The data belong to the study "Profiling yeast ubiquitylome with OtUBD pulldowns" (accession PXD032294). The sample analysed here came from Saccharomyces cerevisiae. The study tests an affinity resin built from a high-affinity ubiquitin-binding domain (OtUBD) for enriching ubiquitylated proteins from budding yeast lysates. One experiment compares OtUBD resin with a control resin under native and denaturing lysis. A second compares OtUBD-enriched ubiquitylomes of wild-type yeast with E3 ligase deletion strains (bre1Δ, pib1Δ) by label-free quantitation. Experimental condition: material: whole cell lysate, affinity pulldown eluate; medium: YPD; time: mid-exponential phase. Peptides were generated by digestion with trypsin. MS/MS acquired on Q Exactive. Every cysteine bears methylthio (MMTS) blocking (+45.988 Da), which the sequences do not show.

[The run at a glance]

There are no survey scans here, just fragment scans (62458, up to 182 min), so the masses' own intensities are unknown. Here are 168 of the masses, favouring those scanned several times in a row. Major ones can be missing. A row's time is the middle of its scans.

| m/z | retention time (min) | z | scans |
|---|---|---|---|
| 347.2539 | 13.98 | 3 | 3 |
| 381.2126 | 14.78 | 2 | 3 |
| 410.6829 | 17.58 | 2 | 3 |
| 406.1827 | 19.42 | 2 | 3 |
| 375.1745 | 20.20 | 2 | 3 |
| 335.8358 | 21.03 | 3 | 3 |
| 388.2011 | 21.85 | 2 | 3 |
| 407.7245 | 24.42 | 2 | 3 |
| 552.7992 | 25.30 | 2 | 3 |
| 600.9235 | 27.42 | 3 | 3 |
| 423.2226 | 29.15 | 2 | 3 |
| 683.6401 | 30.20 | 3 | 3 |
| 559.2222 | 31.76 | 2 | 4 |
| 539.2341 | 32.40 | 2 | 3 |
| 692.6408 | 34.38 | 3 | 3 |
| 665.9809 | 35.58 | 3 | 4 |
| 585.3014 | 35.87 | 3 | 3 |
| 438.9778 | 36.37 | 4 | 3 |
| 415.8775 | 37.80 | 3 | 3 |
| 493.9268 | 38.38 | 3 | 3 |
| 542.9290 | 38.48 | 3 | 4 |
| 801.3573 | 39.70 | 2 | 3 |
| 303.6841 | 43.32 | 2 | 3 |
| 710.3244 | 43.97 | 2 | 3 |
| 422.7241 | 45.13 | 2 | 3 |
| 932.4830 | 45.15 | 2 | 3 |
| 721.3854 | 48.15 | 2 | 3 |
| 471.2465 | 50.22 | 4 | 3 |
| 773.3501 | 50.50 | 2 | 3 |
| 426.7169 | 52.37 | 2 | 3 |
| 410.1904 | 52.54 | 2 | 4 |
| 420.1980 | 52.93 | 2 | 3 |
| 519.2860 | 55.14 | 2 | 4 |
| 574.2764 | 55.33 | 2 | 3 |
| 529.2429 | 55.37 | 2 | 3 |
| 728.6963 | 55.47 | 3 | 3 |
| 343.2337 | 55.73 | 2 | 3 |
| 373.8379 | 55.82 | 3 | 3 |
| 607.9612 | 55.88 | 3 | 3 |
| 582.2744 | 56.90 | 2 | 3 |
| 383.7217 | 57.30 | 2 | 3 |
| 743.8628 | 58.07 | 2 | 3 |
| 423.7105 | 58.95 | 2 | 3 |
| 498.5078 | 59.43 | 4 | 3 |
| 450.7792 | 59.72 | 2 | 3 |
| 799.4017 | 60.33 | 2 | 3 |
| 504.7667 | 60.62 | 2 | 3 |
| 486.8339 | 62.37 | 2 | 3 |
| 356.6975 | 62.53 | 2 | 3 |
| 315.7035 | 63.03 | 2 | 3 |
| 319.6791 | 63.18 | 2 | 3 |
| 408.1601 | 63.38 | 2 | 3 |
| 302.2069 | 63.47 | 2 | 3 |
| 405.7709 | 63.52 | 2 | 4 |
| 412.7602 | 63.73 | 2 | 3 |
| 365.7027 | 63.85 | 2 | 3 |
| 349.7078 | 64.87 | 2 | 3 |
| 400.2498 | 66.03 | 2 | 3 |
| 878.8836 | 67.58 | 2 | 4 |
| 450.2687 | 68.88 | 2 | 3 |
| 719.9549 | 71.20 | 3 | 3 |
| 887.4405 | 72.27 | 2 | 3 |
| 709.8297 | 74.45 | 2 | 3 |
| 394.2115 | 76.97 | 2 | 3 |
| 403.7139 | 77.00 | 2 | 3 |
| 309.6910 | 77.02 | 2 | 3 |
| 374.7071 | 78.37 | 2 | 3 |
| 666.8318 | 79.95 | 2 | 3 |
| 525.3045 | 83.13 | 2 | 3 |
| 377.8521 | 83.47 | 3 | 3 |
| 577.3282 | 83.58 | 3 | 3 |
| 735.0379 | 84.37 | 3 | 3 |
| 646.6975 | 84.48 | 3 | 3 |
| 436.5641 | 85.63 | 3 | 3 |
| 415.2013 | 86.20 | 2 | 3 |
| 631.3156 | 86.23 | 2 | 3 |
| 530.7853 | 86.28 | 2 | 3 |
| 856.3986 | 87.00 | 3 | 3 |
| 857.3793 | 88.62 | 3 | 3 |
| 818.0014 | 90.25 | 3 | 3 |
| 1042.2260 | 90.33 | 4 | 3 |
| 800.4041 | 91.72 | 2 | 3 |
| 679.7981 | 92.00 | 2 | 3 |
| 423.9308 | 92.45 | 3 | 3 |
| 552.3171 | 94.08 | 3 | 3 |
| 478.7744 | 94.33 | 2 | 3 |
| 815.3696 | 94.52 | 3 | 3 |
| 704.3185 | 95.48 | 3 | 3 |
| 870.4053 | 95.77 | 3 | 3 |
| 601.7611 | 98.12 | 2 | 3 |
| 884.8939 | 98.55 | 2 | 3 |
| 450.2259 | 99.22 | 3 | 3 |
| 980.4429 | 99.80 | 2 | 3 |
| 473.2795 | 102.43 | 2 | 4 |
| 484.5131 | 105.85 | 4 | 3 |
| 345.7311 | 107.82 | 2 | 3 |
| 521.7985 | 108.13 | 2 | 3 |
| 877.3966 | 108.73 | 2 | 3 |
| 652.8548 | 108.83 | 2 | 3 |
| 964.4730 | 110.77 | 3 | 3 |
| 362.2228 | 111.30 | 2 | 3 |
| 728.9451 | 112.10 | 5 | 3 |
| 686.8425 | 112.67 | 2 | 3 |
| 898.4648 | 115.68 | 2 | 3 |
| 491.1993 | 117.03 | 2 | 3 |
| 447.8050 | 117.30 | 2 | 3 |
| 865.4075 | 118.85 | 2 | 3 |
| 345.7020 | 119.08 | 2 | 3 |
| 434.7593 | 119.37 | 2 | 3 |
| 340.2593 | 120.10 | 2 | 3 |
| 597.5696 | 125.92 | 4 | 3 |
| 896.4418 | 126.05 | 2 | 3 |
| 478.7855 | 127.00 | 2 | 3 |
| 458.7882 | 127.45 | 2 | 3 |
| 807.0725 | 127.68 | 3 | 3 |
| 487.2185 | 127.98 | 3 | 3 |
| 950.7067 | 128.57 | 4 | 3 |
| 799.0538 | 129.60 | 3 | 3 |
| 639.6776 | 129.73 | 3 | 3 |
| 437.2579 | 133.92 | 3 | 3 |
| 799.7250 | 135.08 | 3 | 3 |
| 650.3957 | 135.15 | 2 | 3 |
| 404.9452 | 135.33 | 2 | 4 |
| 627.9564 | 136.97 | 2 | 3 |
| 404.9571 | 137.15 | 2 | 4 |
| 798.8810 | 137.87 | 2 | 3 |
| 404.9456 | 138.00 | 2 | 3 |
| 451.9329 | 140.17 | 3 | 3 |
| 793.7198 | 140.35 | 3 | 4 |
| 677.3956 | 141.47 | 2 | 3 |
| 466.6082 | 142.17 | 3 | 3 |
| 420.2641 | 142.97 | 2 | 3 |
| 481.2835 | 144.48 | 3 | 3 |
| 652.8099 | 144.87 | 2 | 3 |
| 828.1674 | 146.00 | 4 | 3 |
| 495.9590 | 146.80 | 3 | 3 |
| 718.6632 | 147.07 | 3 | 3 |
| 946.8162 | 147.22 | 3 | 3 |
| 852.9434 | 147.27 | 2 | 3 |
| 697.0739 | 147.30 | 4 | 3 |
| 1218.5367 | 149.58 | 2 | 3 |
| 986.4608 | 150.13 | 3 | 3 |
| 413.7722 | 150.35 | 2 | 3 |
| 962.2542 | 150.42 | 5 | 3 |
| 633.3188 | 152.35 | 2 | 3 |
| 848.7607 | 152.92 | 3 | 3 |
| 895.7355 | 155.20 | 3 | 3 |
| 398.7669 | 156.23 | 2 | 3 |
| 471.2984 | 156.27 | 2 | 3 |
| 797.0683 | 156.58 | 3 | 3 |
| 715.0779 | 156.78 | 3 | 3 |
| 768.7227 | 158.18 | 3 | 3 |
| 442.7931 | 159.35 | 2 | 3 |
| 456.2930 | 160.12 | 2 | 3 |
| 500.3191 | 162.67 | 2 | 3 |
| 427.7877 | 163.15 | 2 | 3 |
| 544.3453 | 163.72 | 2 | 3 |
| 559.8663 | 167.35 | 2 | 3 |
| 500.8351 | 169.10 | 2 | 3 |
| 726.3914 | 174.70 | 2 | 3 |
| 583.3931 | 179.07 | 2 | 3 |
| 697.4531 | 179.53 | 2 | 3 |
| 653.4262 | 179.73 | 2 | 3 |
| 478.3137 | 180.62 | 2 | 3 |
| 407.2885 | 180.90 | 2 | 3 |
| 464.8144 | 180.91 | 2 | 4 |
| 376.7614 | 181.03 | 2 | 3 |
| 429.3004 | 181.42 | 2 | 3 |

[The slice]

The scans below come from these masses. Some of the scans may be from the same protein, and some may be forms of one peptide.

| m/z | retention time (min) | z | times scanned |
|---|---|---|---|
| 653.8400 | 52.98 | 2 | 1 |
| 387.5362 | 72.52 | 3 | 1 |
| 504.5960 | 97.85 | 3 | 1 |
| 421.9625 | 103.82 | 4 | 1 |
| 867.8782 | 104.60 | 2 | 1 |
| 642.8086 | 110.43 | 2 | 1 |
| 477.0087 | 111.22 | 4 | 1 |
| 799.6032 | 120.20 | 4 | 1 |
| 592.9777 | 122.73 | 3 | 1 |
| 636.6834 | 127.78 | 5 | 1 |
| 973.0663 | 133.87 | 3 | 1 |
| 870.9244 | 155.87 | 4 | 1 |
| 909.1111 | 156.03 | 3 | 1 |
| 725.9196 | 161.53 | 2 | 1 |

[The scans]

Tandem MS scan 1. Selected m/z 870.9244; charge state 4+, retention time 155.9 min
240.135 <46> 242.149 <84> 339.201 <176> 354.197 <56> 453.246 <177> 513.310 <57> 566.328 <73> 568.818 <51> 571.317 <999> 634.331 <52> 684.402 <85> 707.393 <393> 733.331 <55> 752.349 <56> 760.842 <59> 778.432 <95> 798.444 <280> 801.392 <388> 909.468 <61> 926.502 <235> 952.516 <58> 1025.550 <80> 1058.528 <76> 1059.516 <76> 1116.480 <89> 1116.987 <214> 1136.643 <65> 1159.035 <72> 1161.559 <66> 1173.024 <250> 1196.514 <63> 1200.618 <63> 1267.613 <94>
Matched peaks:
- 242.15: int(LQ)
- 339.20: int(PLQ)
- 453.25: int(PLQN)
- 566.33: int(PLQNI)
- 568.82: y10++
- 571.32: y5
- 684.40: y6
- 798.44: y7
- 909.47: y8-NH3
- 926.50: y8
- 1116.48: b19++
- 1116.99: b19++ isotope
- 1136.64: y10
- 1173.02: b20++
Best match: SSTQDHYDVFWATQHEIEGLPLQNIPLGER
Reliability: 60%
Source protein: Protein ECM30 (ECM30, Q06673), if the peptide is right

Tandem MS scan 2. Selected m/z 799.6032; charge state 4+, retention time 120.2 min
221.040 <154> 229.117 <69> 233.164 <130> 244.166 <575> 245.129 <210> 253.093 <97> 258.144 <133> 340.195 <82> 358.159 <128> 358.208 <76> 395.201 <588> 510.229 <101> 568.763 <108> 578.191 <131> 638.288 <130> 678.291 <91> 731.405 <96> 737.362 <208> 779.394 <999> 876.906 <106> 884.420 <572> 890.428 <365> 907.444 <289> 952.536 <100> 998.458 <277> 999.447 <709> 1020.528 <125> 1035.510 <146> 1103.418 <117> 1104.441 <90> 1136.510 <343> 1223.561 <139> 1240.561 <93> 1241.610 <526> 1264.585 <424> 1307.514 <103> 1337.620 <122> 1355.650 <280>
Matched peaks:
- 258.14: b3
- 395.20: y3
- 510.23: y4
- 568.76: y9++
- 638.29: y5
- 737.36: y6
- 884.42: y7
- 999.45: y8
- 1103.42: b10
- 1136.51: y9
- 1264.59: y10
- 1307.51: b12
Best match: TGVEGYHDEDGFHGVAM(ox)LQHDFVQDYGR
Reliability: 90%
Source protein: Alpha-1,2-mannosyltransferase MNN2 (MNN2, P38069)
Further peaks fit a co-eluting peptide: ACIDEIQPFETTGK [z=2] - b2 221.04, b5 578.19, y7 779.39, y8 907.44, y9 1020.53

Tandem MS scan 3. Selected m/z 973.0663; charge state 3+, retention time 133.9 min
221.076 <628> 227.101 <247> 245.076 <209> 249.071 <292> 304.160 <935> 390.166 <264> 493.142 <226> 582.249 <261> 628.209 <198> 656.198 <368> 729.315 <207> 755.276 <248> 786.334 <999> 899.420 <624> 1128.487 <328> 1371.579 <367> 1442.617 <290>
Matched peaks:
- 221.08: a2
- 227.10: int(PE)
- 245.08: int(ED)
- 249.07: b2
- 304.16: y2
- 390.17: int(PEY)
- 493.14: b4
- 582.25: y4
- 628.21: a5
- 656.20: b5
- 729.32: y5
- 755.28: b6
- 786.33: y6
- 899.42: y7
- 1128.49: y9
- 1371.58: y11
- 1442.62: y12
Best match: CVEDYVPEYTETANENDLGFYDER
Reliability: 99%
Source protein: Protein RCR2 (RCR2, Q03446)

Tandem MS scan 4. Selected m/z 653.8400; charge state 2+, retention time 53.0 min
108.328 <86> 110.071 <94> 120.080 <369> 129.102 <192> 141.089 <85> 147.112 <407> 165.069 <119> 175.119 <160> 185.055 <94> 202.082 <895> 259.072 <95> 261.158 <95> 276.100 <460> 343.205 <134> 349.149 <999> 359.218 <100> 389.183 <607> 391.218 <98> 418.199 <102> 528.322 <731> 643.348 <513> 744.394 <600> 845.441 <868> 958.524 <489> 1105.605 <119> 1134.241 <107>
Matched peaks:
- 120.08: F immonium
- 175.12: y1
- 185.06: b2-NH3
- 202.08: b2
- 261.16: int(FL)
- 343.21: y3
- 349.15: b3
- 528.32: y5
- 643.35: y6
- 744.39: y7
- 845.44: y8
- 958.52: y9
- 1105.61: y10
Best match: SNFLTTN(deam)GKPAR
Reliability: 99%
Source protein: Alpha-1,2-mannosyltransferase MNN2 (MNN2, P38069)

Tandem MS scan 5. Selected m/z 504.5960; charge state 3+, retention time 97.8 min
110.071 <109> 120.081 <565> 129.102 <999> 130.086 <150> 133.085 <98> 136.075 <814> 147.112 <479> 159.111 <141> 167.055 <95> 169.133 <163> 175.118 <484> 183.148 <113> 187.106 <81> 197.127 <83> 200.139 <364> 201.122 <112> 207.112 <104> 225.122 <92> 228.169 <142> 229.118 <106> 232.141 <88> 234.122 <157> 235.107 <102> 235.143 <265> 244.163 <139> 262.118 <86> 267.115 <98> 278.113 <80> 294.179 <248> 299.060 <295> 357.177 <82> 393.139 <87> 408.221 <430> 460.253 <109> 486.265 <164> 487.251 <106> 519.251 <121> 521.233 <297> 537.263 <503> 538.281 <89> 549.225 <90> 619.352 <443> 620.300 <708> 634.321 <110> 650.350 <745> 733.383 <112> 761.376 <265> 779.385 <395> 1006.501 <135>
Matched peaks:
- 120.08: F immonium
- 129.10: y1-H2O
- 130.09: y1-NH3
- 136.08: Y immonium
- 147.11: y1
- 201.12: int(DI-CO)
- 228.17: b2
- 229.12: int(DI)
- 234.12: int(NF-CO)
- 262.12: int(NF)
- 278.11: int(NY)
- 294.18: y2
- 393.14: int(NYD)
- 408.22: y3
- 519.25: y4-H2O
- 521.23: int(KNYD)
- 537.26: y4
- 620.30: b5
- 650.35: y5
- 733.38: b6
- 761.38: y6-H2O
- 779.39: y6
Best match: VKNYDIELENFK
Reliability: 99%
Source protein: Alpha-1,2-mannosyltransferase MNN2 (MNN2, P38069)

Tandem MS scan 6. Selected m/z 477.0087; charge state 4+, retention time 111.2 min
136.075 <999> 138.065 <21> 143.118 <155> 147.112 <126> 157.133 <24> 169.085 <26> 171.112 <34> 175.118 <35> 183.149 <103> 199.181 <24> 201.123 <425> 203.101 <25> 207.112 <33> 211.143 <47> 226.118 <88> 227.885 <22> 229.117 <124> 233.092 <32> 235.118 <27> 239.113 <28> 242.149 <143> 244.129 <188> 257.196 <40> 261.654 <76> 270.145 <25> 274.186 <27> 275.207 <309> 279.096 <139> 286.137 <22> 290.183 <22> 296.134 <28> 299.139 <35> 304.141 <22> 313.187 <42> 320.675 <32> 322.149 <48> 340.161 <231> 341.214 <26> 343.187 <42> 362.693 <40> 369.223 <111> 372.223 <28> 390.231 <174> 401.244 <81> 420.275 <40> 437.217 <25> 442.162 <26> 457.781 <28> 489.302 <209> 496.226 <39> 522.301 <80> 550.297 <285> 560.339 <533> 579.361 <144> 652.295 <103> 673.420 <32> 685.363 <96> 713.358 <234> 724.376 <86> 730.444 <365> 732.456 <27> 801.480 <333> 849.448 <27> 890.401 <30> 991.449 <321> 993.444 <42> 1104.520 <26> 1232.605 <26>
Matched peaks:
- 136.08: Y immonium
- 143.12: int(GI-CO)
- 147.11: y1
- 171.11: int(GI)
- 183.15: int(PL-CO)
- 201.12: int(DI-CO)
- 203.10: b2
- 211.14: int(PL)
- 229.12: int(DI)
- 235.12: int(HP)
- 239.11: int(TH)
- 242.15: int(IAG)
- 244.13: int(DK)
- 257.20: y2-H2O
- 275.21: y2
- 279.10: int(YD)
- 286.14: int(AVD)
- 313.19: int(AGIA)
- 322.15: b3-H2O
- 340.16: b3
- 341.21: int(GIAV)
- 372.22: y3-H2O
- 390.23: y3
- 401.24: y8++
- 437.22: b4
- 442.16: int(YYD)
- 457.78: y9++
- 489.30: y4
- 496.23: b8++
- 522.30: a5
- 550.30: b5
- 560.34: y5
- 652.30: int(PLYYD)
- 673.42: y6
- 685.36: a6
- 713.36: b6
- 730.44: y7
- 801.48: y8
- 991.45: b8
- 1104.52: b9
- 1232.61: b11
Best match: TTHPLYYDIAGIAVDKK
Reliability: 99%
Source protein: Alpha-1,2-mannosyltransferase MNN2 (MNN2, P38069)

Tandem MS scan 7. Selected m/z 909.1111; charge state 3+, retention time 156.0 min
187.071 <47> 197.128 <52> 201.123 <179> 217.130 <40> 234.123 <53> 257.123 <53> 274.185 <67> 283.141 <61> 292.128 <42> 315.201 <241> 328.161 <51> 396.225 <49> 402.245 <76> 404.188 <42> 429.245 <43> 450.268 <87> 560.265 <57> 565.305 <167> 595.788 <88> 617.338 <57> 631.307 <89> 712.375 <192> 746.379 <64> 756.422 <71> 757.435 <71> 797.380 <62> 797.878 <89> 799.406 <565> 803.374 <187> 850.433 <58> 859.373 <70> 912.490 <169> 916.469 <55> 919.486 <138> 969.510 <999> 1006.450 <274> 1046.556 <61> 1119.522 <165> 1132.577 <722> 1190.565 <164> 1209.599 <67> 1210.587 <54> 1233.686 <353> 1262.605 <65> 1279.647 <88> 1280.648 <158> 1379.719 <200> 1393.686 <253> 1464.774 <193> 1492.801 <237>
Matched peaks:
- 187.07: int(GE)
- 201.12: int(LS)
- 257.12: int(AAN)
- 274.19: y2
- 292.13: int(YQ)
- 328.16: int(AAAN)
- 402.25: y3
- 404.19: int(AANF)
- 560.27: b11++
- 565.31: y4
- 595.79: b12++
- 631.31: b13++
- 712.38: y5
- 797.38: b16++
- 797.88: b16++ isotope
- 799.41: y6
- 859.37: b9
- 912.49: y7
- 969.51: y8
- 1006.45: b10
- 1119.52: b11
- 1132.58: y9
- 1190.57: b12
- 1262.61: y10-NH3
- 1279.65: y10
- 1393.69: y11
Best match: AAGEGDKETFIAAANFYGLSFYQVR
Reliability: 99%
Source protein: Alpha-1,2-mannosyltransferase MNN2 (MNN2, P38069)

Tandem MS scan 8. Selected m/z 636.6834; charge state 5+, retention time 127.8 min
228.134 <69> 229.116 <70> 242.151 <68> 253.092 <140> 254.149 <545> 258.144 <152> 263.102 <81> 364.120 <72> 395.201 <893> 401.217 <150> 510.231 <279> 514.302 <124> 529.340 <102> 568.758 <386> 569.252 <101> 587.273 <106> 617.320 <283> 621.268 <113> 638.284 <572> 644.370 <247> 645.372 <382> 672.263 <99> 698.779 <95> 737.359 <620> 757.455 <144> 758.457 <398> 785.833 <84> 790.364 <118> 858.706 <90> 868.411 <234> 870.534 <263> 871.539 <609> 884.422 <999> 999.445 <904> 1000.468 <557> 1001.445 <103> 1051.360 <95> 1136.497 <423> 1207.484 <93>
Relative to scan 2, this peptide measures about 16.00 Da lighter. Shared peaks include scan 2's y3, y4, y5, y6, y7, y8, y9 and y9++.
Matched peaks:
- 228.13: int(VQ)
- 229.12: int(VE)
- 242.15: int(LQ)
- 253.09: int(HD)
- 258.14: b3
- 263.10: int(DF)
- 395.20: y3
- 510.23: y4
- 568.76: y9++
- 621.27: y5-NH3
- 638.28: y5
- 737.36: y6
- 790.36: y13++
- 868.41: y15++
- 884.42: y7
- 999.45: y8
- 1136.50: y9
Best match: TGVEGYHDEDGFHGVAMLQHDFVQDYGR
Reliability: 90%
Source protein: Alpha-1,2-mannosyltransferase MNN2 (MNN2, P38069)

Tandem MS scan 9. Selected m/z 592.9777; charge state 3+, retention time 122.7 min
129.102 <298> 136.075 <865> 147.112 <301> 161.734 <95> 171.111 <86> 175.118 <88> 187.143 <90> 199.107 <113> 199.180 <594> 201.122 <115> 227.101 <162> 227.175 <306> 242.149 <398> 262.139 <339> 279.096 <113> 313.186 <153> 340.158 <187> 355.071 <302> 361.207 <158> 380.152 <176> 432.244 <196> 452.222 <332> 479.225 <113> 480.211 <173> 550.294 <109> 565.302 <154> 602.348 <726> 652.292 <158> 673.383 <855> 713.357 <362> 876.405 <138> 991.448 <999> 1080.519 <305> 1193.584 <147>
Compared with scan 6, this peptide measures about 128.09 Da lighter. Shared peaks include that scan's b3, b5, b6, b8 and y1. Shifted by that mass: that scan's y3 to 262.14 (y2 here), y4 to 361.21 (y3 here), y5 to 432.24 (y4 here), y7 to 602.35 (y6 here), y8 to 673.38 (y7 here).
Matched peaks:
- 129.10: y1-H2O
- 136.08: Y immonium
- 147.11: y1
- 171.11: int(GI)
- 242.15: int(IAG)
- 262.14: y2
- 279.10: int(YD)
- 313.19: int(AGIA)
- 340.16: b3
- 361.21: y3
- 432.24: y4
- 550.29: b5
- 602.35: y6
- 652.29: int(PLYYD)
- 673.38: y7
- 713.36: b6
- 991.45: b8
Best match: TTHPLYYDIAGIAVDK
Reliability: 99%
Source protein: Alpha-1,2-mannosyltransferase MNN2 (MNN2, P38069)

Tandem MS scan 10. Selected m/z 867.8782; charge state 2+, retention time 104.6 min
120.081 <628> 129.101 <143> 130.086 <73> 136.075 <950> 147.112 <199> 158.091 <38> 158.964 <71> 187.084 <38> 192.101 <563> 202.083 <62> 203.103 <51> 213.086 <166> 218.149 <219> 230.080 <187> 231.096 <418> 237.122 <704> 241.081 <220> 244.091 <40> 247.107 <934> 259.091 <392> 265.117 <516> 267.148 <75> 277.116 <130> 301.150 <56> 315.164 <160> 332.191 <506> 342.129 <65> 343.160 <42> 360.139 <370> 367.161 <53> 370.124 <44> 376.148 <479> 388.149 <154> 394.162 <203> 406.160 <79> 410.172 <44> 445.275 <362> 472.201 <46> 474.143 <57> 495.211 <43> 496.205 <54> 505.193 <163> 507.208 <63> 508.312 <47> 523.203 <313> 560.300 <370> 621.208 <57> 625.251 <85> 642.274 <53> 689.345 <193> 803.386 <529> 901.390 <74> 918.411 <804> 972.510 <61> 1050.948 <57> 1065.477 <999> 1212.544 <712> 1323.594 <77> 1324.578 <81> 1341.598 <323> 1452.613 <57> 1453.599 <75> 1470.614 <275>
Matched peaks:
- 120.08: F immonium
- 129.10: y1-H2O
- 130.09: y1-NH3
- 136.08: Y immonium
- 147.11: y1
- 203.10: int(TE-CO)
- 213.09: int(TE-H2O)
- 218.15: y2
- 231.10: int(TE)
- 237.12: a2
- 241.08: int(EE-H2O)
- 244.09: int(NE)
- 247.11: b2-H2O
- 259.09: int(EE)
- 265.12: b2
- 277.12: int(EF)
- 315.16: y3-NH3
- 332.19: y3
- 342.13: int(TEE-H2O)
- 343.16: int(DLN)
- 360.14: int(TEE)
- 376.15: b3-H2O
- 388.15: int(EEF-H2O)
- 394.16: b3
- 406.16: int(EEF)
- 410.17: int(FFD)
- 445.28: y4
- 472.20: int(NEDL)
- 474.14: int(DNED)
- 505.19: b4-H2O
- 507.21: int(TEEF)
- 523.20: b4
- 560.30: y5
- 689.35: y6
- 803.39: y7
- 901.39: y8-NH3
- 918.41: y8
- 1065.48: y9
- 1212.54: y10
- 1341.60: y11
- 1452.61: y12-H2O
- 1453.60: y12-NH3
Best match: YTEEFFDNEDLNAK
Reliability: 99%
Source protein: Alpha-1,2-mannosyltransferase MNN2 (MNN2, P38069)

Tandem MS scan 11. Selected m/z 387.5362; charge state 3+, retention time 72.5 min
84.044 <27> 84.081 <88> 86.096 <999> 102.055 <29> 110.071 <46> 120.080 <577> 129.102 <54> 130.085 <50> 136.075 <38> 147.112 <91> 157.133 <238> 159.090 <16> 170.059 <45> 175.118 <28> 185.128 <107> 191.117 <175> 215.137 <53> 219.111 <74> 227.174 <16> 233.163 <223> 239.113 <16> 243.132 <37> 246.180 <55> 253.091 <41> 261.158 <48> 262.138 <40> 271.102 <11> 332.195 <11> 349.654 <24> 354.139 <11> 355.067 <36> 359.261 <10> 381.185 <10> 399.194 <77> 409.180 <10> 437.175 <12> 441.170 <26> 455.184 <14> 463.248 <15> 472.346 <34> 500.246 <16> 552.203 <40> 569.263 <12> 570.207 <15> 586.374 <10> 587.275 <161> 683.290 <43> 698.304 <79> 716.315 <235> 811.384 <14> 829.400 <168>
Matched peaks:
- 84.04: E-H2O immonium
- 84.08: K-NH3 immonium
- 86.10: L/I immonium
- 102.06: E immonium
- 110.07: H immonium
- 120.08: F immonium
- 129.10: y1-H2O
- 130.09: y1-NH3
- 147.11: y1
- 157.13: a2
- 185.13: b2
- 191.12: int(AF-CO)
- 215.14: int(LE-CO)
- 219.11: int(AF)
- 233.16: int(FL-CO)
- 239.11: int(TH)
- 243.13: int(LE)
- 253.09: int(HD)
- 261.16: int(FL)
- 262.14: y2
- 332.20: b3
- 349.65: y6-H2O++
- 354.14: int(THD)
- 381.19: y3-H2O
- 399.19: y3
- 441.17: int(STHD)
- 455.18: int(ESTH)
- 500.25: y4
- 569.26: y5-H2O
- 587.28: y5
- 698.30: y6-H2O
- 716.32: y6
- 811.38: y7-H2O
- 829.40: y7
Best match: LAFLESTHDK
Reliability: 99%
Source protein: Alpha-1,2-mannosyltransferase MNN2 (MNN2, P38069)

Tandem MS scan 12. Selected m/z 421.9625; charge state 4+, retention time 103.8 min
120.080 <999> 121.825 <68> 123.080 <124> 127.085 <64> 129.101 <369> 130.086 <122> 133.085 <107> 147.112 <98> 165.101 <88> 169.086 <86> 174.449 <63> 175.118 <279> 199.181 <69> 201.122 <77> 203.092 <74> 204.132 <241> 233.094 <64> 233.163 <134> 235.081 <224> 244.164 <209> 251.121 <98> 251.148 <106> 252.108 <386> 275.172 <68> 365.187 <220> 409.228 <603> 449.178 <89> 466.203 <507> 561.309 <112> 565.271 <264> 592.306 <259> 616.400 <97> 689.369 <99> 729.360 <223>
Matched peaks:
- 120.08: F immonium
- 129.10: y1-H2O
- 130.09: y1-NH3
- 147.11: y1
- 235.08: b2-NH3
- 244.16: y2
- 251.15: int(IH)
- 252.11: b2
- 365.19: y6++
- 449.18: b4-NH3
- 466.20: b4
- 565.27: b5
- 592.31: y5
- 729.36: y6
Best match: NHVDVMFIHSNFPK
Reliability: 99%
Source protein: Alpha-1,2-mannosyltransferase MNN2 (MNN2, P38069)

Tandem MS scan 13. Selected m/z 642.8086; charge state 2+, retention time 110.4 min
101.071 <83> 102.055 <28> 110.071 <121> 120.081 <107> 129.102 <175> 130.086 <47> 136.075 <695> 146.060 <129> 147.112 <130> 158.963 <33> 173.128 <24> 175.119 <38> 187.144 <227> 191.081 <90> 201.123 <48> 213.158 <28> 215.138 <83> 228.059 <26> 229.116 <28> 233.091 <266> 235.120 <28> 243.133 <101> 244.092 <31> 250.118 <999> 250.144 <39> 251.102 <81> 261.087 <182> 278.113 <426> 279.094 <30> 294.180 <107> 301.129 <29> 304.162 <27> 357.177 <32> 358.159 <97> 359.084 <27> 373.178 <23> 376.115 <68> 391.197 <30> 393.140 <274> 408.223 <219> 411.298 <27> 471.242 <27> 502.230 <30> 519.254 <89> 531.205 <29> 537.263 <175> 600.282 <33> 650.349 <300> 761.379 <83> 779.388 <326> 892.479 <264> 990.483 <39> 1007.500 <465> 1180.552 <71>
Against scan 5, the neutral mass is about 227.16 Da lighter. The peaks in common include scan 5's y1, y2, y3, y4, y5 and y6. Shifted by that mass: that scan's b5 to 393.14 (b3 here).
Matched peaks:
- 102.06: E immonium
- 120.08: F immonium
- 129.10: y1-H2O
- 130.09: y1-NH3
- 136.08: Y immonium
- 147.11: y1
- 201.12: int(DI-CO)
- 215.14: int(IE-CO)
- 229.12: int(DI)
- 243.13: int(IE)
- 244.09: int(EN)
- 250.12: a2
- 251.10: int(YD-CO)
- 261.09: b2-NH3
- 278.11: b2
- 279.09: int(YD)
- 294.18: y2
- 357.18: int(LEN)
- 358.16: int(DIE)
- 376.12: b3-NH3
- 391.20: y3-NH3
- 393.14: b3
- 408.22: y3
- 471.24: int(DIEL)
- 519.25: y4-H2O
- 537.26: y4
- 650.35: y5
- 761.38: y6-H2O
- 779.39: y6
- 892.48: y7
- 990.48: y8-NH3
- 1007.50: y8
Best match: NYDIELENFK
Reliability: 99%
Source protein: Alpha-1,2-mannosyltransferase MNN2 (MNN2, P38069)

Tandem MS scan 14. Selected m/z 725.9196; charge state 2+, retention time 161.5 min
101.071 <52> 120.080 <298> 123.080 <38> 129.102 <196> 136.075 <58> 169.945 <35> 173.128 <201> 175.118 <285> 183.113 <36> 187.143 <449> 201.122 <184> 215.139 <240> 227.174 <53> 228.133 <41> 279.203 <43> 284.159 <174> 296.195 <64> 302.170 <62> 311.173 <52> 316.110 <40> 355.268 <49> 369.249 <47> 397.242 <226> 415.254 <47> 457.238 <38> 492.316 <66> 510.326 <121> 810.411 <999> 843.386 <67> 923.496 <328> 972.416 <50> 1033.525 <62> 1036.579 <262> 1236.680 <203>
Matched peaks:
- 120.08: F immonium
- 136.08: Y immonium
- 173.13: int(LS-CO)
- 175.12: y1
- 183.11: int(LS-H2O)
- 187.14: a2
- 201.12: int(LS)
- 215.14: b2
- 227.17: int(IL)
- 284.16: b3-H2O
- 302.17: b3
- 397.24: b4-H2O
- 415.25: b4
- 510.33: b5-H2O
- 810.41: y6
- 923.50: y7
- 1036.58: y8
Best match: TLSILIPIYFDR
Reliability: 99%
Source protein: Protein ECM30 (ECM30, Q06673)

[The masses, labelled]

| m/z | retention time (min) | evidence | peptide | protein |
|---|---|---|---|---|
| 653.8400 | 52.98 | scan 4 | SNFLTTN(deam)GKPAR | MNN2 |
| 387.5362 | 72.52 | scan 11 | LAFLESTHDK | MNN2 |
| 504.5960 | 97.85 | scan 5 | VKNYDIELENFK | MNN2 |
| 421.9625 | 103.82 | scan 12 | NHVDVMFIHSNFPK | MNN2 |
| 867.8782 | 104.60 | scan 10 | YTEEFFDNEDLNAK | MNN2 |
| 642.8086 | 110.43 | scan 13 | NYDIELENFK | MNN2 |
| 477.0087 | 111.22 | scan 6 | TTHPLYYDIAGIAVDKK | MNN2 |
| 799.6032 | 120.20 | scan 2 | TGVEGYHDEDGFHGVAM(ox)LQHDFVQDYGR | MNN2 |
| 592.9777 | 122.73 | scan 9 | TTHPLYYDIAGIAVDK | MNN2 |
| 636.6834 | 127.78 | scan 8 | TGVEGYHDEDGFHGVAMLQHDFVQDYGR | MNN2 |
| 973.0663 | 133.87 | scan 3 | CVEDYVPEYTETANENDLGFYDER | RCR2 |
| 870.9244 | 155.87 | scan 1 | SSTQDHYDVFWATQHEIEGLPLQNIPLGER (uncertain) | ECM30, if the peptide is right |
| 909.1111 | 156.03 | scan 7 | AAGEGDKETFIAAANFYGLSFYQVR | MNN2 |
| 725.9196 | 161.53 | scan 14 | TLSILIPIYFDR | ECM30 |

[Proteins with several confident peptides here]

- Scans 2, 4, 5, 6, 7, 8, 9, 10, 11, 12 and 13: 10 peptides of Alpha-1,2-mannosyltransferase MNN2 (MNN2, P38069). These scans cover residues 299-315, 393-417, 420-447, 479-506, 515-526, 534-545 and 583-592 of its 597 residues.